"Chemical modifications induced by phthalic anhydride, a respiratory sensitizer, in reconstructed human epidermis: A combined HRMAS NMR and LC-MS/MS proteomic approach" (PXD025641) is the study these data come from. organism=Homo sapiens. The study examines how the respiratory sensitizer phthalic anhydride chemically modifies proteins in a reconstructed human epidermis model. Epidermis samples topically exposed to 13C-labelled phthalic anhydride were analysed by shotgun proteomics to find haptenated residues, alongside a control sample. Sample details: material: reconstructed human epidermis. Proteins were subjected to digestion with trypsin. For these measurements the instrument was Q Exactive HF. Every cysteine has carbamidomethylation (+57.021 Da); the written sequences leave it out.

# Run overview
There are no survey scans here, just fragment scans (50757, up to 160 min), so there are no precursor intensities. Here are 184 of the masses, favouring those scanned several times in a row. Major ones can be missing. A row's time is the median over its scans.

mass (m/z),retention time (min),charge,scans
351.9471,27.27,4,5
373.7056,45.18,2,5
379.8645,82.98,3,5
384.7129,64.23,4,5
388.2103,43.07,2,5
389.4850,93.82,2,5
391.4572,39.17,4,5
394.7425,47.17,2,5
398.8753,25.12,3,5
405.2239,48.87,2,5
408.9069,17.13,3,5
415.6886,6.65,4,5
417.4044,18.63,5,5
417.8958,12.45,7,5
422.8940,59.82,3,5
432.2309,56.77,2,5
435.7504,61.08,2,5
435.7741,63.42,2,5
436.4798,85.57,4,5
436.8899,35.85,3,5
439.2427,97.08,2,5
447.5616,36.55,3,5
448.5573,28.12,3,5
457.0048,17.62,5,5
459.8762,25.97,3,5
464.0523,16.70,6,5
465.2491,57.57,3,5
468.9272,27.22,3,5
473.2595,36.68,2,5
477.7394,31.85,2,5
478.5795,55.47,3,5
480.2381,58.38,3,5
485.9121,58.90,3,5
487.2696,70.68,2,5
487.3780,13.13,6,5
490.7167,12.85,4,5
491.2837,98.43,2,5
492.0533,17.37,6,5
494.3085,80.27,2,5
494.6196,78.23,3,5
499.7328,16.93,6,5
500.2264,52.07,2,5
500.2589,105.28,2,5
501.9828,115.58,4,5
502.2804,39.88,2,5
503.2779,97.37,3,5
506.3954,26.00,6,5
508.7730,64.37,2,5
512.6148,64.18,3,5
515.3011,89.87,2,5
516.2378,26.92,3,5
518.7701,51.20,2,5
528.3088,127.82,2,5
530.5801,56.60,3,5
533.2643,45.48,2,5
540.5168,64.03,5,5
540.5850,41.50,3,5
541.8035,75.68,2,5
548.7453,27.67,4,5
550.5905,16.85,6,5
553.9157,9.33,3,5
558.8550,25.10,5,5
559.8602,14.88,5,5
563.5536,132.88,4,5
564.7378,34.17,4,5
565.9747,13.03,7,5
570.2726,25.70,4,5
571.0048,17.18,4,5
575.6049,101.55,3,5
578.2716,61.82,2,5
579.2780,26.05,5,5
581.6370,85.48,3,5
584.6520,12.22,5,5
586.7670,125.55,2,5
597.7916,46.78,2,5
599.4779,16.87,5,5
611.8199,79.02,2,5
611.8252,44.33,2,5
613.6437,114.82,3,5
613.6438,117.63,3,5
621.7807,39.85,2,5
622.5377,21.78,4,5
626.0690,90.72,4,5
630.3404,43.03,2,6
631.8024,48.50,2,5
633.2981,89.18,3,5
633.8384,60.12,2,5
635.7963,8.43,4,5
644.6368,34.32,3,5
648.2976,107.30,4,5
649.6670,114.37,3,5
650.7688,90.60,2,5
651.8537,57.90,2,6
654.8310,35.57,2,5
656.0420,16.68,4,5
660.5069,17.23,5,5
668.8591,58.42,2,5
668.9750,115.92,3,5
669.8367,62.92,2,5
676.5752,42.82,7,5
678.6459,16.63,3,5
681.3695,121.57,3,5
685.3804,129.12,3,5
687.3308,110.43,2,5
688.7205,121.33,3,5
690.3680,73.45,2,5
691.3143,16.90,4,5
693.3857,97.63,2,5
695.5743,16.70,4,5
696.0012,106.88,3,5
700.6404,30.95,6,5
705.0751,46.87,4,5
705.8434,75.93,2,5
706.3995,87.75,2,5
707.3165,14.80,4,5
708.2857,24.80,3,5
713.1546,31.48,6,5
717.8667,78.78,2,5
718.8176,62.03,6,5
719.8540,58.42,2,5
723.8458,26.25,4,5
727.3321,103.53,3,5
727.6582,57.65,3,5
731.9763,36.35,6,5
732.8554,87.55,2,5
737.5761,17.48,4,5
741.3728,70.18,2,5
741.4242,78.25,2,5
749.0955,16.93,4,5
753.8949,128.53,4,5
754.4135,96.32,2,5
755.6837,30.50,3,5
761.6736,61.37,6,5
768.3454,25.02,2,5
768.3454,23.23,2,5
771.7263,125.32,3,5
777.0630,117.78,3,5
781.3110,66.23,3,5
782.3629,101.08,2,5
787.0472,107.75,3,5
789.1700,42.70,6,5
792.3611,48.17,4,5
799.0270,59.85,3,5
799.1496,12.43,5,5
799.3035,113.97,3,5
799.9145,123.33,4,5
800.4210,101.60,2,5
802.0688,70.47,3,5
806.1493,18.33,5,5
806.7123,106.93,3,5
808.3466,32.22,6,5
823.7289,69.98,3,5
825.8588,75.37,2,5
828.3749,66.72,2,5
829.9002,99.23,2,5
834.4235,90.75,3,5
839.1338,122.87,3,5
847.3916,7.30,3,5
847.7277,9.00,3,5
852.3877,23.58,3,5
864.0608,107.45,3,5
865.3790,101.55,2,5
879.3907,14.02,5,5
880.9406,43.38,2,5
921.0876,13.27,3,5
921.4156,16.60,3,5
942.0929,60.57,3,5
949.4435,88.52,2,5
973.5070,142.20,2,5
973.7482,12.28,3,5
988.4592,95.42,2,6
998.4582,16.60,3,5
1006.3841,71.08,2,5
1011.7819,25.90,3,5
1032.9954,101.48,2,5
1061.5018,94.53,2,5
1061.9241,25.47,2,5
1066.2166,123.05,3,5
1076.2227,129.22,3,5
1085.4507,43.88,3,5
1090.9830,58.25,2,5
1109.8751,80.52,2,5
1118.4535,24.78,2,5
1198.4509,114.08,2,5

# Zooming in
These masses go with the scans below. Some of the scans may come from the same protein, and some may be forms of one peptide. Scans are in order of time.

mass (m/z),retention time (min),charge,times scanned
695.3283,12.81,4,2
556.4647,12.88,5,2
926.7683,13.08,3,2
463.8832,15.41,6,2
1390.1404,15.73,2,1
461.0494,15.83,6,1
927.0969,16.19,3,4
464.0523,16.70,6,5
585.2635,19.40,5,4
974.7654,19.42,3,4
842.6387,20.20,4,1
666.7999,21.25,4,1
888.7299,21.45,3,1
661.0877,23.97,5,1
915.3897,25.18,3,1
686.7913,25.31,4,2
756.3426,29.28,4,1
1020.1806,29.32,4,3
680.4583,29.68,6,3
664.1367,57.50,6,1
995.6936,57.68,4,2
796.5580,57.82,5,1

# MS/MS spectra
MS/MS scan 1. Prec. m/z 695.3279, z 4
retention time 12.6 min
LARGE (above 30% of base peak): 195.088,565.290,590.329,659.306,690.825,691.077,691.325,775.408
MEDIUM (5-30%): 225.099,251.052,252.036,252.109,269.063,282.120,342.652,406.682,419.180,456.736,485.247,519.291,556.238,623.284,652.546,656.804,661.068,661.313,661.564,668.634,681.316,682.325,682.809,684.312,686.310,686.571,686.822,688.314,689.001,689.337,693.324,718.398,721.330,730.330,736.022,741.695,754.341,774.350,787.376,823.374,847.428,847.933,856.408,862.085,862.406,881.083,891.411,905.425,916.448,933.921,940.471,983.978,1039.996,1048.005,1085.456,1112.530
First choice: HGSHHQQSADSSRHSGIGHGQASSAVR - 99%
Protein: Filaggrin (FLG, P20930)
What each peak is: {"y(5)": 519.291, "y(6)": 590.329, "y(8)": 775.408, "y(9)^2": 456.736, "y(10)^2": 485.247, "y(17)^2": 847.428, "y(17)^3": 565.290, "y(19)^2": 940.471, "y(20)^2": 983.978, "y(21)^2": 1048.005, "y(22)^3": 741.695, "y(23)^3": 787.376, "y(25)^3": 862.085, "y(26)^3": 881.083, "y(26)^4": 661.068, "b(2)": 195.088, "b(3)": 282.120, "b(4)": 419.180, "b(5)": 556.238, "b(6)^2": 342.652, "b(7)^2": 406.682, "b(10)": 1085.456, "b(18)^2": 933.921, "b(19)^3": 668.634, "b(21)^3": 730.330, "prec-H2O^4": 690.825, "prec-NH3^4": 691.077, "internal-SH": 225.099, "internal-GHG": 252.109, "y(26)^4 M+1": 661.313, "y(26)^4 M+2": 661.564, "prec-NH3^4 M+1": 691.325, "y(17)^2 M+1": 847.933}

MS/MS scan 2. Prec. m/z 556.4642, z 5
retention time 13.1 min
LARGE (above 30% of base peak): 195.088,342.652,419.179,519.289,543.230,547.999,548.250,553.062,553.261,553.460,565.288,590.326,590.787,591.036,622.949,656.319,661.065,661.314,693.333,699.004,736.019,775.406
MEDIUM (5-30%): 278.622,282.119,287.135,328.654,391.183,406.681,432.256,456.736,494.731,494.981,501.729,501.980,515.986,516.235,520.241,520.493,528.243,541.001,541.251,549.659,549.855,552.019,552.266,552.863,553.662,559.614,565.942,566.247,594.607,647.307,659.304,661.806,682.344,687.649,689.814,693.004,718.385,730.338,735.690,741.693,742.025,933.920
The same neutral mass as scan 1, in a different charge state and at about the same time. Shared peaks include scan 1's b(7)^2, b(18)^2, y(5), y(6), y(8), y(9)^2, y(17)^3 and y(22)^3.
First choice: HGSHHQQSADSSRHSGIGHGQASSAVR - 99%
Protein: Filaggrin (FLG, P20930)
What each peak is: {"y(4)": 432.256, "y(5)": 519.289, "y(6)": 590.326, "y(7)": 718.385, "y(8)": 775.406, "y(9)^2": 456.736, "y(14)^2": 682.344, "y(17)^3": 565.288, "y(20)^3": 656.319, "y(21)^3": 699.004, "y(22)^3": 741.693, "b(2)": 195.088, "b(3)": 282.119, "b(4)": 419.179, "b(5)^2": 278.622, "b(6)^2": 342.652, "b(7)^2": 406.681, "b(10)^2": 543.230, "b(16)^3": 566.247, "b(18)^2": 933.920, "b(18)^3": 622.949, "b(20)^3": 687.649, "a(4)": 391.183, "prec-H2O^5": 552.863, "prec-NH3^5": 553.062, "internal-QSA": 287.135, "prec-NH3^5 M+1": 553.261, "prec-NH3^5 M+2": 553.460, "prec-NH3^5 M+3": 553.662, "y(22)^3 M+1": 742.025}

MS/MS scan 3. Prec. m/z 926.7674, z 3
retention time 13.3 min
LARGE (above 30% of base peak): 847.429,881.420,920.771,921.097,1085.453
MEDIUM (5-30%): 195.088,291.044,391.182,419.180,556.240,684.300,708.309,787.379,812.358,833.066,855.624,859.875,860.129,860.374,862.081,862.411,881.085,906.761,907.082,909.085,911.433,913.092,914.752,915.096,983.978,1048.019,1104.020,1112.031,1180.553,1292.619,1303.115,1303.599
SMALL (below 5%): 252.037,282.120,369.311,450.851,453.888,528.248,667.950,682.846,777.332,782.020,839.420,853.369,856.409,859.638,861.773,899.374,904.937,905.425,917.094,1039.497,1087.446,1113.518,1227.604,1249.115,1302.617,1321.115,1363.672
The same neutral mass as scan 1, in a different charge state. Recurring here: that scan's b(4), b(5), b(10), y(17)^2, y(20)^2, y(21)^2, y(25)^3 and y(26)^3.
First choice: HGSHHQQSADSSRHSGIGHGQASSAVR - 99%
Protein: Filaggrin (FLG, P20930)
What each peak is: {"y(14)": 1363.672, "y(17)^2": 847.429, "y(18)^2": 904.937, "y(20)^2": 983.978, "y(21)^2": 1048.019, "y(22)^2": 1112.031, "y(23)^2": 1180.553, "y(24)^2": 1249.115, "y(24)^3": 833.066, "y(25)^2": 1292.619, "y(25)^3": 862.081, "y(26)^2": 1321.115, "y(26)^3": 881.085, "b(2)": 195.088, "b(3)": 282.120, "b(4)": 419.180, "b(5)": 556.240, "b(6)": 684.300, "b(7)": 812.358, "b(8)": 899.374, "b(10)": 1085.453, "b(13)^2": 708.309, "b(17)^2": 905.425, "b(26)^2": 1302.617, "y(21)-NH3^2": 1039.497, "a(4)": 391.182, "a(5)": 528.248, "prec-H2O^3": 920.771, "prec-NH3^3": 921.097, "y(25)^3 M+1": 862.411, "y(26)^3 M+1": 881.420, "b(26)^2 M+1": 1303.115}

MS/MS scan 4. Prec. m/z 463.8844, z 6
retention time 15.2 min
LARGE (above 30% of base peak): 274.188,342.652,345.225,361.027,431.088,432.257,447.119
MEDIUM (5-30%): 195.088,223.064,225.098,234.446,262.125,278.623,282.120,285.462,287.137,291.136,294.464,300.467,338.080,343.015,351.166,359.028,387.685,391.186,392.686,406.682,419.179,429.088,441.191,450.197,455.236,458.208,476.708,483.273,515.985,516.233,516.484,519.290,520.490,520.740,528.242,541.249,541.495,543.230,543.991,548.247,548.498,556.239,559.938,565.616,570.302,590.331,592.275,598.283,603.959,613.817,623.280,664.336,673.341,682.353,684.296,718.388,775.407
The same neutral mass as scan 3, in a different charge state, but 2 min later. Shared peaks include scan 3's b(2), b(3), b(4), b(5) and b(6).
First choice: HGSHHQQSADSSRHSGIGHGQASSAVR - 90%
Protein: Filaggrin (FLG, P20930)
What each peak is: {"y(2)": 274.188, "y(3)": 345.225, "y(4)": 432.257, "y(5)": 519.290, "y(6)": 590.331, "y(7)": 718.388, "y(8)": 775.407, "y(12)^2": 570.302, "y(13)^2": 613.817, "y(14)^2": 682.353, "y(14)^3": 455.236, "b(2)": 195.088, "b(3)": 282.120, "b(4)": 419.179, "b(5)": 556.239, "b(5)^2": 278.623, "b(6)": 684.296, "b(6)^2": 342.652, "b(7)^2": 406.682, "b(8)^2": 450.197, "b(8)^3": 300.467, "b(10)^2": 543.230, "y(14)-H2O^2": 673.341, "b(8)-H2O^2": 441.191, "b(9)-H2O^2": 476.708, "a(4)": 391.186, "a(5)": 528.242, "internal-SH": 225.098, "internal-QSA": 287.137}

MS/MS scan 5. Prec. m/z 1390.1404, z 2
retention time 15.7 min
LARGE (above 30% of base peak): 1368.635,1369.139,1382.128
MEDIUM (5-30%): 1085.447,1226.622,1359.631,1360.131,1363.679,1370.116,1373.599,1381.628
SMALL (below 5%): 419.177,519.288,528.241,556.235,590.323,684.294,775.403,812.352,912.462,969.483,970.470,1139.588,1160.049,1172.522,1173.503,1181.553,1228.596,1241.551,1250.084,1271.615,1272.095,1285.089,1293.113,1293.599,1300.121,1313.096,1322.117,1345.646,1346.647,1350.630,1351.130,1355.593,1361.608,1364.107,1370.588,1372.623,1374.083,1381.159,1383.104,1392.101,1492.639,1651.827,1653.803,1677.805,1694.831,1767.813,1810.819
Relative to scan 2, the neutral mass is about 0.98 Da heavier. Recurring here: that scan's b(4), y(5), y(6) and y(8).
First choice: HGSHHQQSADSSR(+0.98)HSGIGHGQASSAVR - 85%
Protein: Filaggrin (FLG, P20930)
What each peak is: {"y(5)": 519.288, "y(6)": 590.323, "y(8)": 775.403, "y(9)": 912.462, "y(10)": 969.483, "y(12)": 1139.588, "y(13)": 1226.622, "y(14)": 1363.679, "y(17)": 1694.831, "b(4)": 419.177, "b(5)": 556.235, "b(6)": 684.294, "b(7)": 812.352, "b(10)": 1085.447, "y(14)-NH3": 1346.647, "y(17)-NH3": 1677.805, "y(26)-NH3^2": 1313.096, "a(5)": 528.241, "prec-NH3^2": 1381.628, "prec-NH3^2 M+1": 1382.128}

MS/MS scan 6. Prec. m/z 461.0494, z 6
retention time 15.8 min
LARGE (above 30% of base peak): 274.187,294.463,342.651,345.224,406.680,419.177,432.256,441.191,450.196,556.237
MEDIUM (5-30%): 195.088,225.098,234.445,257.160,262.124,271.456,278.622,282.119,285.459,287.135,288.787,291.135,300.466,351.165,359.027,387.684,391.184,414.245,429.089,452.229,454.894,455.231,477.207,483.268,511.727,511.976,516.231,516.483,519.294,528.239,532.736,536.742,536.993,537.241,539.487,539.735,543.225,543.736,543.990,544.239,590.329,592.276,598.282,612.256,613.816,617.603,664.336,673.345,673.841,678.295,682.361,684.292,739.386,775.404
First choice: unknown

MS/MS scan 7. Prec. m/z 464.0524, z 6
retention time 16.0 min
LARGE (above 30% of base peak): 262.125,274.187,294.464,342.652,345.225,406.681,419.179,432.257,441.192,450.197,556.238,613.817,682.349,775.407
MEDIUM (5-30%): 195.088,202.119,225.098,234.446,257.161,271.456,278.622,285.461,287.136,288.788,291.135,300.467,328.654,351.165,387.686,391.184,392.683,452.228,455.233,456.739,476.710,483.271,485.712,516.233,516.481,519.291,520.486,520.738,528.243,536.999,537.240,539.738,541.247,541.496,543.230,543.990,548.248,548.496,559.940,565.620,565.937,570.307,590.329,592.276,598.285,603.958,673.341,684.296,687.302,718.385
The same neutral mass as scan 5, at another charge and at about the same time. Shared peaks include scan 5's b(4), b(5), b(6), y(5), y(6) and y(8).
First choice: HGSHHQQSADSSR(+0.98)HSGIGHGQASSAVR - 85%
Protein: Filaggrin (FLG, P20930)
What each peak is: {"y(2)": 274.187, "y(3)": 345.225, "y(4)": 432.257, "y(5)": 519.291, "y(6)": 590.329, "y(7)": 718.385, "y(8)": 775.407, "y(9)^2": 456.739, "y(13)^2": 613.817, "y(14)^2": 682.349, "y(14)^3": 455.233, "y(17)^3": 565.620, "y(18)^3": 603.958, "b(2)": 195.088, "b(4)": 419.179, "b(5)": 556.238, "b(5)^2": 278.622, "b(6)": 684.296, "b(6)^2": 342.652, "b(7)^2": 406.681, "b(7)^3": 271.456, "b(8)^2": 450.197, "b(8)^3": 300.467, "b(9)^2": 485.712, "b(10)^2": 543.230, "y(2)-NH3": 257.161, "y(14)-H2O^2": 673.341, "b(8)-H2O^2": 441.192, "b(9)-H2O^2": 476.710, "a(4)": 391.184, "a(5)": 528.243, "internal-SH": 225.098, "internal-QSA": 287.136}

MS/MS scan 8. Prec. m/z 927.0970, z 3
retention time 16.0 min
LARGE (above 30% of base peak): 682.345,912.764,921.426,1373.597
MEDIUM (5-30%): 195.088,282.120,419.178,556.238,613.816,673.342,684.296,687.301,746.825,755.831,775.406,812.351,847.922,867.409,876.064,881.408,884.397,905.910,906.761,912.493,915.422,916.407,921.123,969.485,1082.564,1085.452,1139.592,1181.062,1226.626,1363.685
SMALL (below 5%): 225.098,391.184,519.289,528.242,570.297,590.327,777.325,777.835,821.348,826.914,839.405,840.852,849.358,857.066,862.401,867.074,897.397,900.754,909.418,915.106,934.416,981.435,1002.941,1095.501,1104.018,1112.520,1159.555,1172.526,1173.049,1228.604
Same neutral mass as scan 7, in a different charge state and at about the same time. The peaks in common include that scan's b(4), b(5), b(6), y(5), y(6), y(8), y(13)^2 and y(14)^2.
First choice: HGSHHQQSADSSR(+0.98)HSGIGHGQASSAVR - 90%
Protein: Filaggrin (FLG, P20930)
What each peak is: {"y(5)": 519.289, "y(6)": 590.327, "y(8)": 775.406, "y(10)": 969.485, "y(11)": 1082.564, "y(12)": 1139.592, "y(12)^2": 570.297, "y(13)": 1226.626, "y(13)^2": 613.816, "y(14)": 1363.685, "y(14)^2": 682.345, "y(17)^2": 847.922, "y(22)^2": 1112.520, "y(23)^2": 1181.062, "y(25)^3": 862.401, "y(26)^3": 881.408, "b(2)": 195.088, "b(3)": 282.120, "b(4)": 419.178, "b(5)": 556.238, "b(6)": 684.296, "b(7)": 812.351, "b(10)": 1085.452, "b(16)^2": 849.358, "b(17)^2": 905.910, "b(18)^2": 934.416, "b(19)^2": 1002.941, "y(14)-H2O^2": 673.342, "y(17)-NH3^2": 839.405, "y(22)-NH3^2": 1104.018, "b(16)-NH3^2": 840.852, "b(17)-NH3^2": 897.397, "a(4)": 391.184, "a(5)": 528.242, "prec-NH3^3": 921.426, "internal-SH": 225.098}

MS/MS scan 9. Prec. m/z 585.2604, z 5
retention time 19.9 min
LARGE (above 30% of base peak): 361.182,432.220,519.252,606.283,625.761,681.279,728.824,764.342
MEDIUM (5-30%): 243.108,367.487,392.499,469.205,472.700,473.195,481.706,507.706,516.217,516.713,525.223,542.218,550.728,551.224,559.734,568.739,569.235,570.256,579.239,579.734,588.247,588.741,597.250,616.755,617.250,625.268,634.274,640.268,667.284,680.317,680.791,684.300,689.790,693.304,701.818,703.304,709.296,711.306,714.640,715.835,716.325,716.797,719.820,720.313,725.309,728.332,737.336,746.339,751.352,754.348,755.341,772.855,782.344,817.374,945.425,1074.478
First choice: QSGTHHAENSSGGQAASSHEQAR(+0.98)SSAGER - 40%
Protein: Filaggrin (FLG, P20930), if the peptide is right
What each peak is: {"y(3)": 361.182, "y(4)": 432.220, "y(5)": 519.252, "y(6)": 606.283, "y(13)^2": 701.818, "y(14)^2": 737.336, "y(15)^2": 772.855, "b(9)^2": 481.706, "b(10)^2": 525.223, "b(11)^2": 568.739, "b(12)^2": 597.250, "b(13)^2": 625.761, "b(14)^2": 689.790, "b(15)^2": 725.309, "y(7)-NH3": 746.339, "y(8)-NH3": 817.374, "y(10)-NH3": 1074.478, "y(13)-NH3^2": 693.304, "y(14)-H2O^2": 728.332, "y(14)-NH3^2": 728.824, "y(15)-NH3^2": 764.342, "b(9)-H2O^2": 472.700, "b(9)-NH3^2": 473.195, "b(10)-H2O^2": 516.217, "b(10)-NH3^2": 516.713, "b(11)-H2O^2": 559.734, "b(12)-H2O^2": 588.247, "b(12)-NH3^2": 588.741, "b(13)-H2O^2": 616.755, "b(13)-NH3^2": 617.250, "b(14)-H2O^2": 680.791, "b(14)-NH3^2": 681.279, "b(15)-NH3^2": 716.797, "internal-GGQ": 243.108, "b(11)^2 M+1": 569.235}

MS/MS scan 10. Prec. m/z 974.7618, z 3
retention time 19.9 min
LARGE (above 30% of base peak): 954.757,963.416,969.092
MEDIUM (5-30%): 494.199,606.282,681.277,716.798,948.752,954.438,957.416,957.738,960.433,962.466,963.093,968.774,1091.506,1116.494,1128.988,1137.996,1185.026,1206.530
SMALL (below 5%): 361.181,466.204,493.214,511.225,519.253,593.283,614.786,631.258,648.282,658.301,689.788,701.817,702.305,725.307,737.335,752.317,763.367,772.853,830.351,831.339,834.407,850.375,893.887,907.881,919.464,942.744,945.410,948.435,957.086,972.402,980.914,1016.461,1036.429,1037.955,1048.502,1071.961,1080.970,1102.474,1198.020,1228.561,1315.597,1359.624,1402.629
First choice: QSGTHHAENSSGGQAASSHEQAR(+0.98)SSAGER - 90%
Protein: Filaggrin (FLG, P20930)
What each peak is: {"y(3)": 361.181, "y(5)": 519.253, "y(6)": 606.282, "y(7)": 763.367, "y(8)": 834.407, "y(9)": 962.466, "y(10)": 1091.506, "y(11)": 1228.561, "y(11)^2": 614.786, "y(12)": 1315.597, "y(12)^2": 658.301, "y(13)": 1402.629, "y(13)^2": 701.817, "y(14)^2": 737.335, "y(15)^2": 772.853, "y(21)^2": 1037.955, "y(22)^2": 1102.474, "y(23)^2": 1137.996, "y(24)^2": 1206.530, "b(5)": 511.225, "b(6)": 648.282, "b(14)^2": 689.788, "b(15)^2": 725.307, "b(20)^2": 980.914, "y(23)-H2O^2": 1128.988, "y(24)-NH3^2": 1198.020, "b(5)-H2O": 493.214, "b(5)-NH3": 494.199, "b(6)-NH3": 631.258, "b(8)-H2O": 830.351, "b(8)-NH3": 831.339, "b(14)-NH3^2": 681.277, "b(15)-NH3^2": 716.798, "b(16)-NH3^2": 752.317, "b(19)-NH3^2": 907.881, "b(20)-NH3^2": 972.402, "b(21)-NH3^2": 1036.429, "prec-NH3^3": 969.092, "internal-HEQA": 466.204}

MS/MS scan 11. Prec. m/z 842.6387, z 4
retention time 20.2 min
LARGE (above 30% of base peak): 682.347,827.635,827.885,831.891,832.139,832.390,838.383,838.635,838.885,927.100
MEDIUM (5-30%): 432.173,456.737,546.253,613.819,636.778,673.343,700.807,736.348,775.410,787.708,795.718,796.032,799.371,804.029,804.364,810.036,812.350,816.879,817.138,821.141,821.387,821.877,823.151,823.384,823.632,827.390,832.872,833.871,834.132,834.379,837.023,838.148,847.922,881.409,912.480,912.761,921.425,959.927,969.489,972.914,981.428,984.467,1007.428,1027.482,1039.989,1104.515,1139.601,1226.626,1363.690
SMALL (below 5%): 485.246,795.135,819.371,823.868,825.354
First choice: SSAGERHGSHHQ(+0.98)QSADSSRHSGIGHGQASSAVR selected as M+1 - 70% / SSAGERHGSHHQQ(+0.98)SADSSRHSGIGHGQASSAVR selected as M+1 - 15%
Protein: Filaggrin (FLG, P20930)
What each peak is for the first candidate: {"y(8)": 775.410, "y(9)^2": 456.737, "y(10)": 969.489, "y(10)^2": 485.246, "y(12)": 1139.601, "y(13)": 1226.626, "y(13)^2": 613.819, "y(14)": 1363.690, "y(14)^2": 682.347, "y(23)^3": 787.708, "y(26)^3": 881.409, "y(27)^3": 927.100, "b(5)": 432.173, "b(12)^2": 636.778, "b(13)^2": 700.807, "y(14)-H2O^2": 673.343}

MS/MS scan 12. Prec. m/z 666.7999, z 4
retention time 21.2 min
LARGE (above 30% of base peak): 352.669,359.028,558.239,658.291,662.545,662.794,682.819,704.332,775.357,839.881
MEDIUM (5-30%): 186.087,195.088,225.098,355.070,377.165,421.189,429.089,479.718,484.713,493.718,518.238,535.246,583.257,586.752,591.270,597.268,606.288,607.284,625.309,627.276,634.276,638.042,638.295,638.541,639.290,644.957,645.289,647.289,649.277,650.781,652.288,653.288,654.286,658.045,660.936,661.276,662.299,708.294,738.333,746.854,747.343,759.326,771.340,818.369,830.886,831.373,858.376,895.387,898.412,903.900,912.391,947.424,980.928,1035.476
First choice: DSSRHSTSQEGQDTIHGHPGSSSGGR - 99%
Protein: Filaggrin (FLG, P20930)
What each peak is: {"y(7)": 607.284, "y(8)": 704.332, "y(8)^2": 352.669, "y(10)": 898.412, "y(11)": 1035.476, "y(11)^2": 518.238, "y(13)^2": 625.309, "y(14)^2": 682.819, "y(15)^2": 746.854, "y(16)^2": 775.357, "y(17)^2": 839.881, "y(18)^2": 903.900, "y(19)^2": 947.424, "y(25)^4": 638.042, "b(5)": 583.257, "b(5)^3": 195.088, "b(7)": 771.340, "b(8)": 858.376, "b(9)^2": 493.718, "b(10)^2": 558.239, "b(11)^2": 586.752, "b(12)^2": 650.781, "b(13)^2": 708.294, "b(17)^2": 912.391, "b(18)^2": 980.928, "b(18)^3": 654.286, "y(15)-NH3^2": 738.333, "y(17)-H2O^2": 830.886, "y(17)-NH3^2": 831.373, "y(18)-NH3^2": 895.387, "b(6)-H2O": 652.288, "b(7)-H2O^2": 377.165, "b(9)-H2O^2": 484.713, "prec-H2O^4": 662.299, "prec-NH3^4": 662.545, "internal-GQ": 186.087, "internal-HS": 225.098, "y(25)^4 M+1": 638.295, "y(25)^4 M+2": 638.541, "prec-NH3^4 M+1": 662.794}

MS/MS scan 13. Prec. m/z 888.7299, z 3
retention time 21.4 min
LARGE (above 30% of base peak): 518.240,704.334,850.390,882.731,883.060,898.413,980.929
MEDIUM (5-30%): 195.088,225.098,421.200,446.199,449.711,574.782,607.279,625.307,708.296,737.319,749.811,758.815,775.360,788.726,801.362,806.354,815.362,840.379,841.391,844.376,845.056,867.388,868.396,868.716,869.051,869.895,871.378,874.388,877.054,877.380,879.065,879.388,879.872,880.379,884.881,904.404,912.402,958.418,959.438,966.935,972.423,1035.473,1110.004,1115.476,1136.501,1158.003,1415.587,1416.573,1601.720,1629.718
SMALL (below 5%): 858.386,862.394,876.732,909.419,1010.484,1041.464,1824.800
The same neutral mass as scan 12, in a different charge state and at about the same time. The peaks in common include scan 12's b(18)^2, y(7), y(8), y(10), y(11), y(11)^2, y(13)^2 and y(16)^2.
First choice: DSSRHSTSQEGQDTIHGHPGSSSGGR - 90%
Protein: Filaggrin (FLG, P20930)
What each peak is: {"y(7)": 607.279, "y(8)": 704.334, "y(9)": 841.391, "y(9)^2": 421.200, "y(10)": 898.413, "y(10)^2": 449.711, "y(11)": 1035.473, "y(11)^2": 518.240, "y(12)^2": 574.782, "y(13)^2": 625.307, "y(16)^2": 775.360, "y(21)^2": 1041.464, "y(22)^2": 1110.004, "y(25)^3": 850.390, "b(4)": 446.199, "b(10)": 1115.476, "b(13)": 1415.587, "b(13)^2": 708.296, "b(14)^2": 758.815, "b(15)": 1629.718, "b(15)^2": 815.362, "b(17)^2": 912.402, "b(18)^2": 980.929, "b(14)-H2O^2": 749.811, "b(15)-H2O^2": 806.354, "b(18)-NH3^2": 972.423, "a(15)": 1601.720, "prec-H2O^3": 882.731, "prec-NH3^3": 883.060, "internal-HG": 195.088, "internal-HS": 225.098}

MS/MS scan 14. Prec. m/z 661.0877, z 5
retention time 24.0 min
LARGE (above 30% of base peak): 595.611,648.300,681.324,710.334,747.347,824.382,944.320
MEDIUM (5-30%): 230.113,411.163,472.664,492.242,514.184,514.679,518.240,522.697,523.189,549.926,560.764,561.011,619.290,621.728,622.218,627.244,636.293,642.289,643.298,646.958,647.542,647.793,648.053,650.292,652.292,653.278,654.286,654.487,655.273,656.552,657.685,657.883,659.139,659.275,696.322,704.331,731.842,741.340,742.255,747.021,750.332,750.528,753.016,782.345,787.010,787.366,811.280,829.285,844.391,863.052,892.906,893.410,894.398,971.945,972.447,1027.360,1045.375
First choice: SEGHSEDSDTQSVSAHGQAGPHQQSHQESTR - 99%
Protein: Filaggrin (FLG, P20930)
What each peak is: {"y(4)": 492.242, "y(7)": 844.391, "y(8)": 972.447, "y(10)^2": 619.290, "y(12)^2": 696.322, "y(13)^2": 731.842, "y(15)^2": 824.382, "y(15)^3": 549.926, "y(16)^2": 892.906, "y(16)^3": 595.611, "y(18)^2": 971.945, "y(18)^3": 648.300, "y(19)^3": 681.324, "y(20)^3": 710.334, "y(21)^3": 753.016, "b(4)": 411.163, "b(6)": 627.244, "b(7)": 742.255, "b(8)": 829.285, "b(9)": 944.320, "b(9)^2": 472.664, "b(10)": 1045.375, "b(10)^2": 523.189, "y(14)-NH3^2": 787.366, "b(8)-H2O": 811.280, "b(10)-H2O": 1027.360, "b(10)-H2O^2": 514.184, "b(12)-H2O^2": 621.728, "b(12)-NH3^2": 622.218, "prec-NH3^5": 657.685, "internal-TQ": 230.113, "prec-NH3^5 M+1": 657.883, "y(16)^2 M+1": 893.410}

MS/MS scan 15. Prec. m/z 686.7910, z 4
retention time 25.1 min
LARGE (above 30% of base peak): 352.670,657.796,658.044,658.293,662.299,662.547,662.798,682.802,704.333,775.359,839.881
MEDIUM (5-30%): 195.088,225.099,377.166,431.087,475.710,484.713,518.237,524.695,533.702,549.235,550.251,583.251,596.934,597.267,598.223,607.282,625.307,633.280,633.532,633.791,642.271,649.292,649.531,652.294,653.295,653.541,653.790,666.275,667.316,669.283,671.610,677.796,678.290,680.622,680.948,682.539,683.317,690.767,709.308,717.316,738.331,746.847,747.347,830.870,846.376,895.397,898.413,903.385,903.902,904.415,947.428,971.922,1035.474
First choice: DSSRHS(+79.97)TSQEGQDTIHGHPGSSSGGR - 40% / DS(+79.97)SRHSTSQEGQDTIHGHPGSSSGGR - 20% / DSS(+79.97)RHSTSQEGQDTIHGHPGSSSGGR - 20% / DSSRHST(+79.97)SQEGQDTIHGHPGSSSGGR - 15%
The peaks do not settle the modification site.
Protein: Filaggrin (FLG, P20930)
What each peak is for the first candidate: {"y(7)": 607.282, "y(8)": 704.333, "y(8)^2": 352.670, "y(10)": 898.413, "y(11)": 1035.474, "y(11)^2": 518.237, "y(13)^2": 625.307, "y(15)^2": 746.847, "y(16)^2": 775.359, "y(17)^2": 839.881, "y(18)^2": 903.902, "y(19)^2": 947.428, "b(5)": 583.251, "b(5)^3": 195.088, "b(9)^2": 533.702, "b(10)^2": 598.223, "b(12)^2": 690.767, "b(18)^3": 680.948, "y(15)-NH3^2": 738.331, "y(17)-H2O^2": 830.870, "y(18)-NH3^2": 895.397, "b(7)-H3PO4^2": 377.166, "b(9)-H3PO4^2": 484.713, "b(9)-H2O^2": 524.695, "b(10)-H3PO4^2": 549.235, "b(17)-H3PO4^2": 903.385, "b(18)-H3PO4^2": 971.922, "prec-H3PO4^4": 662.299, "prec-NH3^4": 682.539, "prec-H3PO4^4 M+1": 662.547, "prec-H3PO4^4 M+2": 662.798, "y(15)^2 M+1": 747.347}

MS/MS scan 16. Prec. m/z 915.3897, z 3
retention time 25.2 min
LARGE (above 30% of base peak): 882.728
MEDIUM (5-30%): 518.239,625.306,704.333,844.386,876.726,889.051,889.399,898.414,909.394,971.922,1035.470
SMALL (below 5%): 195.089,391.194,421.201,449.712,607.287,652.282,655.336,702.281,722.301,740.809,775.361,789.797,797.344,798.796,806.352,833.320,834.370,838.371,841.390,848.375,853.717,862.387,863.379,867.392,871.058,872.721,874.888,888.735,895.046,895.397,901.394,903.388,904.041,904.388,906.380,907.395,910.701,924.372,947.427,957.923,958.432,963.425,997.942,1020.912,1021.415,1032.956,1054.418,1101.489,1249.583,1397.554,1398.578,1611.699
First choice: DS(+79.97)SRHSTSQEGQDTIHGHPGSSSGGR - 30% / DSS(+79.97)RHSTSQEGQDTIHGHPGSSSGGR - 30% / DSSRHS(+79.97)TSQEGQDTIHGHPGSSSGGR - 25% / DSSRHST(+79.97)SQEGQDTIHGHPGSSSGGR - 5%
The peaks do not settle the modification site.
Protein: Filaggrin (FLG, P20930)
What each peak is for the first candidate: {"y(7)": 607.287, "y(8)": 704.333, "y(9)": 841.390, "y(9)^2": 421.201, "y(10)": 898.414, "y(10)^2": 449.712, "y(11)": 1035.470, "y(11)^2": 518.239, "y(13)^2": 625.306, "y(16)^2": 775.361, "y(19)^2": 947.427, "y(20)^2": 997.942, "b(14)^2": 798.796, "b(18)^2": 1020.912, "y(18)-NH3^2": 895.397, "y(21)-NH3^2": 1032.956, "y(22)-NH3^2": 1101.489, "b(6)-H3PO4": 652.282, "b(13)-H3PO4": 1397.554, "b(14)-H2O^2": 789.797, "b(15)-H3PO4": 1611.699, "b(15)-H3PO4^2": 806.352, "b(16)-H3PO4^2": 874.888, "b(17)-H3PO4^2": 903.388, "b(18)-H3PO4^2": 971.922, "prec-H3PO4^3": 882.728, "prec-H2O^3": 909.394, "internal-HG": 195.089, "b(18)^2 M+1": 1021.415}

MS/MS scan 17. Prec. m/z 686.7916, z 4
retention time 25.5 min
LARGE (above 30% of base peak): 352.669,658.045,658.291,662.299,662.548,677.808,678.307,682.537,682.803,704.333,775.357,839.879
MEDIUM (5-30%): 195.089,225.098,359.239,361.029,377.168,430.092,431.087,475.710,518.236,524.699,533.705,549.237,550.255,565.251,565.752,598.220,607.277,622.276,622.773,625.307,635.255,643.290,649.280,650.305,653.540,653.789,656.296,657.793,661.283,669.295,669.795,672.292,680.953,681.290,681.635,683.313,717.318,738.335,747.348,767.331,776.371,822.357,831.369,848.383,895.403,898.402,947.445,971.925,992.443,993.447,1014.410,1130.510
First choice: DS(+79.97)SRHSTSQEGQDTIHGHPGSSSGGR - 25% / DSS(+79.97)RHSTSQEGQDTIHGHPGSSSGGR - 25% / DSSRHS(+79.97)TSQEGQDTIHGHPGSSSGGR - 20% / DSSRHST(+79.97)SQEGQDTIHGHPGSSSGGR - 10%
The peaks do not settle the modification site.
Protein: Filaggrin (FLG, P20930)
What each peak is for the first candidate: {"y(6)": 550.255, "y(7)": 607.277, "y(8)": 704.333, "y(8)^2": 352.669, "y(10)": 898.402, "y(11)^2": 518.236, "y(13)^2": 625.307, "y(16)^2": 775.357, "y(17)^2": 839.879, "b(9)^2": 533.705, "b(10)^2": 598.220, "b(17)^3": 635.255, "b(18)^3": 680.953, "y(15)-NH3^2": 738.335, "y(17)-NH3^2": 831.369, "y(18)-NH3^2": 895.403, "b(5)-H3PO4": 565.251, "b(7)-H3PO4^2": 377.168, "b(9)-H2O^2": 524.699, "b(10)-H3PO4^2": 549.237, "b(18)-H3PO4^2": 971.925, "prec-H3PO4^4": 662.299, "prec-NH3^4": 682.537, "internal-HG": 195.089, "internal-HS": 225.098, "prec-H3PO4^4 M+1": 662.548, "b(18)^3 M+1": 681.290}

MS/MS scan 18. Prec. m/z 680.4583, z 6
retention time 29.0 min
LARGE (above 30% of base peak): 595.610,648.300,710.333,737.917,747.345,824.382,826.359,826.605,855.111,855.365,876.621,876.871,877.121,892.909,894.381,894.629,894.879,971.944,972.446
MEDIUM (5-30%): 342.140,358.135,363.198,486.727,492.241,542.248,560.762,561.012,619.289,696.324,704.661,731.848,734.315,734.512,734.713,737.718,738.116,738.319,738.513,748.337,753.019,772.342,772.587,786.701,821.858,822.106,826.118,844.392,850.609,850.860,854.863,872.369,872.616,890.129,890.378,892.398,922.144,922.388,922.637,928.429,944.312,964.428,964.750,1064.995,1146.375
Relative to scan 14, this peptide measures about 776.30 Da heavier. Shared peaks include scan 14's y(13)^2, y(15)^2, y(16)^2, y(16)^3, y(18)^2, y(18)^3, y(20)^3 and y(21)^3.
First choice: GSSGSQASDSEGHSEDSDTQSVSAHGQAGPHQQSHQESTR - 90%
Protein: Filaggrin (FLG, P20930)
What each peak is: {"y(3)": 363.198, "y(4)": 492.241, "y(7)": 844.392, "y(8)": 972.446, "y(8)^2": 486.727, "y(10)^2": 619.289, "y(12)^2": 696.324, "y(13)^2": 731.848, "y(15)^2": 824.382, "y(16)^2": 892.909, "y(16)^3": 595.610, "y(17)^2": 928.429, "y(18)^2": 971.944, "y(18)^3": 648.300, "y(20)^2": 1064.995, "y(20)^3": 710.333, "y(21)^3": 753.019, "y(22)^3": 786.701, "y(25)^3": 892.398, "y(27)^3": 964.428, "y(9)-NH3^2": 542.248, "b(5)-H2O": 358.135}

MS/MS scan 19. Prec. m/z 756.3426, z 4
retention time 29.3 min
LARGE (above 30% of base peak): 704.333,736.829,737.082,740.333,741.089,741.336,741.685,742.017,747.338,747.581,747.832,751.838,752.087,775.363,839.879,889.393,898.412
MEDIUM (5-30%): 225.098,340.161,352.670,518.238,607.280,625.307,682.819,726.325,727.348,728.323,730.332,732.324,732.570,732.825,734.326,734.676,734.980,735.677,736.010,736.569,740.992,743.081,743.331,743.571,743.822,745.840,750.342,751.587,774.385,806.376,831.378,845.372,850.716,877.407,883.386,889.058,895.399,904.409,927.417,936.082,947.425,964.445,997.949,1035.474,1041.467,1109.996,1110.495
First choice: Q(+0.98)ARDSSRHSTSQEGQDTIHGHPGSSSGGR selected as M+2 - 90%
Protein: Filaggrin (FLG, P20930)
What each peak is: {"y(7)": 607.280, "y(8)": 704.333, "y(8)^2": 352.670, "y(10)": 898.412, "y(11)": 1035.474, "y(11)^2": 518.238, "y(13)^2": 625.307, "y(14)^2": 682.819, "y(16)^2": 775.363, "y(17)^2": 839.879, "y(19)^2": 947.425, "y(20)^2": 997.949, "y(21)^2": 1041.467, "y(22)^2": 1109.996, "y(22)^3": 740.333, "y(28)^3": 964.445, "y(18)-NH3^2": 895.399, "b(3)-NH3": 340.161, "b(10)-NH3": 1110.495, "prec-NH3^4": 751.587, "prec-NH3^4 M+1": 751.838, "prec-NH3^4 M+2": 752.087}

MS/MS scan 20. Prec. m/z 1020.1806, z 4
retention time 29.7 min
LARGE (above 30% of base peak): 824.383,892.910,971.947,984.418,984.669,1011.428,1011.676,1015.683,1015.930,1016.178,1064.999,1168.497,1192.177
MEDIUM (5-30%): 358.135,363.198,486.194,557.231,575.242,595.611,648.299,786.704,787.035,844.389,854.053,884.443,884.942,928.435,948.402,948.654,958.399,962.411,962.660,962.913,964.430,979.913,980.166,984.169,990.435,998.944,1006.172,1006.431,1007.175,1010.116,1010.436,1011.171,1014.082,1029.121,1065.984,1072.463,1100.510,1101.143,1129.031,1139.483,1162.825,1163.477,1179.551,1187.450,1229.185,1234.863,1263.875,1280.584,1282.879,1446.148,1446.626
The same neutral mass as scan 18, in a different charge state. Recurring here: that scan's y(16)^2, y(16)^3, y(17)^2, y(18)^2, y(18)^3, y(20)^2, y(22)^3 and y(27)^3.
First choice: GSSGSQASDSEGHSEDSDTQSVSAHGQAGPHQQSHQESTR - 99%
Protein: Filaggrin (FLG, P20930)
What each peak is: {"y(3)": 363.198, "y(7)": 844.389, "y(9)": 1100.510, "y(15)^2": 824.383, "y(16)^2": 892.910, "y(16)^3": 595.611, "y(17)^2": 928.435, "y(18)^2": 971.947, "y(18)^3": 648.299, "y(20)^2": 1064.999, "y(21)^2": 1129.031, "y(22)^2": 1179.551, "y(22)^3": 786.704, "y(24)^2": 1280.584, "y(24)^3": 854.053, "y(27)^2": 1446.148, "y(27)^3": 964.430, "y(28)^3": 1010.116, "y(29)^3": 1029.121, "y(31)^3": 1101.143, "y(32)^3": 1139.483, "y(33)^3": 1168.497, "y(34)^3": 1192.177, "y(35)^3": 1234.863, "y(36)^3": 1263.875, "y(37)^3": 1282.879, "y(37)^4": 962.411, "y(38)^4": 984.169, "b(7)": 575.242, "b(13)": 1187.450, "b(5)-H2O": 358.135, "b(6)-H2O": 486.194, "b(7)-H2O": 557.231, "prec-H2O^4": 1015.683, "prec-NH3^4": 1015.930, "y(22)^3 M+1": 787.035, "y(37)^4 M+1": 962.660, "y(37)^4 M+2": 962.913, "y(38)^4 M+1": 984.418, "y(38)^4 M+2": 984.669, "prec-NH3^4 M+1": 1016.178}

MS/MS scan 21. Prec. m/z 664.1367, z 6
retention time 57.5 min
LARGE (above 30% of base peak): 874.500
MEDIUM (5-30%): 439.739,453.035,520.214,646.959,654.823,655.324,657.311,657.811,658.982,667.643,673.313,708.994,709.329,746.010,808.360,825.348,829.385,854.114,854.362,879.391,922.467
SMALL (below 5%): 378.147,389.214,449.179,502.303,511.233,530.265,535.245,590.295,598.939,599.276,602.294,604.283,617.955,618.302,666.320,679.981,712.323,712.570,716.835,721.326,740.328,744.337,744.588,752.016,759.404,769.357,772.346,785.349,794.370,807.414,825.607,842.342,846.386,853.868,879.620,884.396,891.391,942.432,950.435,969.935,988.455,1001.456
First choice: DSSRHSTSQEGQDTIHGHPGSSSGGRQGSHYEQLVDR selected as M+3 - 20% / DSSRHSTSQEGQ(+0.98)DTIHGHPGSSSGGRQGSHYEQLVDR selected as M+2 - 15% / DSSRHSTSQ(+0.98)EGQDTIHGHPGSSSGGRQGSHYEQLVDR selected as M+2 - 15% / DSSRHSTSQEGQDTIHGHPGSSSGGRQ(+0.98)GSHYEQLVDR selected as M+2 - 10%
Either deamidation, or the instrument picked a heavier isotope.
Protein: Filaggrin (FLG, P20930), if the peptide is right
What each peak is for the first candidate: {"y(3)": 389.214, "y(4)": 502.303, "y(6)": 759.404, "y(7)": 922.467, "y(8)^2": 530.265, "y(10)^2": 602.294, "y(11)^2": 666.320, "y(11)-H2O^2": 657.311, "y(11)-NH3^2": 657.811}

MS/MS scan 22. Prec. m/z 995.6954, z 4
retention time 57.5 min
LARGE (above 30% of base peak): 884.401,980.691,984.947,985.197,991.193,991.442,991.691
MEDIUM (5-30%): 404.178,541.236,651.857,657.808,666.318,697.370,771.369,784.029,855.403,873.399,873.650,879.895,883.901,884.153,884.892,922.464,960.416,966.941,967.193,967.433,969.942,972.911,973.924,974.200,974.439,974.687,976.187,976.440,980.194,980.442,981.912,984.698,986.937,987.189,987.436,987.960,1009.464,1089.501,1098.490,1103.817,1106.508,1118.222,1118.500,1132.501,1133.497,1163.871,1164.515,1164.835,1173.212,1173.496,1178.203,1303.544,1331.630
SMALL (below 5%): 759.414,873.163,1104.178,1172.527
First choice: DSSRHSTSQEGQDTIHGHPGSSSGGRQ(+0.98)GSHYEQLVDR selected as M+2 - 45% / DSSRHSTSQEGQDTIHGHPGSSSGGRQGSHYEQLVDR selected as M+3 - 5%
Either deamidation, or the instrument picked a heavier isotope.
Protein: Filaggrin (FLG, P20930), if the peptide is right
What each peak is for the first candidate: {"y(6)": 759.414, "y(7)": 922.464, "y(19)^2": 1009.464, "y(21)^2": 1106.508, "y(32)^3": 1132.501, "y(33)^3": 1178.203, "b(16)^2": 883.901, "y(11)-H2O^2": 657.808, "y(16)-H2O^2": 879.895, "b(16)^2 M+1": 884.401}

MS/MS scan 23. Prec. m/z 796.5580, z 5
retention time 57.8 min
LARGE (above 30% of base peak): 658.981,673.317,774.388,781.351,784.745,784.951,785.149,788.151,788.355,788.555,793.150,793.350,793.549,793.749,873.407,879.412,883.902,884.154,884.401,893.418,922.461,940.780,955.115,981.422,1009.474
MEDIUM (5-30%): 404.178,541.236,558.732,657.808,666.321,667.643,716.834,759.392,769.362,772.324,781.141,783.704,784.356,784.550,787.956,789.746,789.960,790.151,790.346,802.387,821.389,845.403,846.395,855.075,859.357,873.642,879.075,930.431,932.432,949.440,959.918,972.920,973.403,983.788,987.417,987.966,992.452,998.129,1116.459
First choice: DSSRHSTSQEGQDTIHGHPGSSSGGRQ(+0.98)GSHYEQLVDR selected as M+1 - 50% / DSSRHSTSQ(+0.98)EGQDTIHGHPGSSSGGRQGSHYEQLVDR selected as M+1 - 30%
Protein: Filaggrin (FLG, P20930), if the peptide is right
What each peak is for the first candidate: {"y(6)": 759.392, "y(7)": 922.461, "y(15)^2": 845.403, "y(17)^2": 932.432, "y(19)^2": 1009.474, "y(19)^3": 673.317, "y(22)^3": 783.704, "y(23)^3": 821.389, "y(24)^3": 855.075, "y(25)^3": 893.418, "y(27)^3": 955.115, "y(28)^3": 998.129, "b(16)^2": 883.902, "y(11)-H2O^2": 657.808, "internal-STSQ": 404.178, "b(16)^2 M+1": 884.401}

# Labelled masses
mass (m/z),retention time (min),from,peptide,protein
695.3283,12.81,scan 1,HGSHHQQSADSSRHSGIGHGQASSAVR,FLG
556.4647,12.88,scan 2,HGSHHQQSADSSRHSGIGHGQASSAVR,FLG
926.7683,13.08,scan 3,HGSHHQQSADSSRHSGIGHGQASSAVR,FLG
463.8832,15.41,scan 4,HGSHHQQSADSSRHSGIGHGQASSAVR,FLG
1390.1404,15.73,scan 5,HGSHHQQSADSSR(+0.98)HSGIGHGQASSAVR,FLG
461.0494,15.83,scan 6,unknown,-
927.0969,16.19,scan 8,HGSHHQQSADSSR(+0.98)HSGIGHGQASSAVR,FLG
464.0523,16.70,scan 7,HGSHHQQSADSSR(+0.98)HSGIGHGQASSAVR,FLG
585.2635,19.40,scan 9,QSGTHHAENSSGGQAASSHEQAR(+0.98)SSAGER (only a guess),"FLG, if the peptide is right"
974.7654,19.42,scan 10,QSGTHHAENSSGGQAASSHEQAR(+0.98)SSAGER,FLG
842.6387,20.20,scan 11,SSAGERHGSHHQ(+0.98)QSADSSRHSGIGHGQASSAVR selected as M+1 (uncertain),FLG
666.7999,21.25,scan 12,DSSRHSTSQEGQDTIHGHPGSSSGGR,FLG
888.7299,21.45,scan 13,DSSRHSTSQEGQDTIHGHPGSSSGGR,FLG
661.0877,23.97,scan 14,SEGHSEDSDTQSVSAHGQAGPHQQSHQESTR,FLG
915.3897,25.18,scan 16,DS(+79.97)SRHSTSQEGQDTIHGHPGSSSGGR (site uncertain),FLG
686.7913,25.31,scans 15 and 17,DSSRHS(+79.97)TSQEGQDTIHGHPGSSSGGR (site uncertain),FLG
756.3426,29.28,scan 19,Q(+0.98)ARDSSRHSTSQEGQDTIHGHPGSSSGGR selected as M+2,FLG
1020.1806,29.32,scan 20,GSSGSQASDSEGHSEDSDTQSVSAHGQAGPHQQSHQESTR,FLG
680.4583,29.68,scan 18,GSSGSQASDSEGHSEDSDTQSVSAHGQAGPHQQSHQESTR,FLG
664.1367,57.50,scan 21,DSSRHSTSQEGQDTIHGHPGSSSGGRQGSHYEQLVDR selected as M+3 (only a guess),"FLG, if the peptide is right"
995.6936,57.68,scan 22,DSSRHSTSQEGQDTIHGHPGSSSGGRQ(+0.98)GSHYEQLVDR selected as M+2 (only a guess),"FLG, if the peptide is right"
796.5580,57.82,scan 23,DSSRHSTSQEGQDTIHGHPGSSSGGRQ(+0.98)GSHYEQLVDR selected as M+1 (uncertain),"FLG, if the peptide is right"

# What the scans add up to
- Scans 1, 2, 3, 4, 5, 7, 8, 10, 11, 12, 13, 14, 15, 16, 17, 18, 19 and 20: 7 peptides of Filaggrin (FLG, P20930). These scans cover residues 2301-2356, 2362-2401 and 2445-2473 of its 4061 residues. Scans 9, 21, 22 and 23 may belong here too.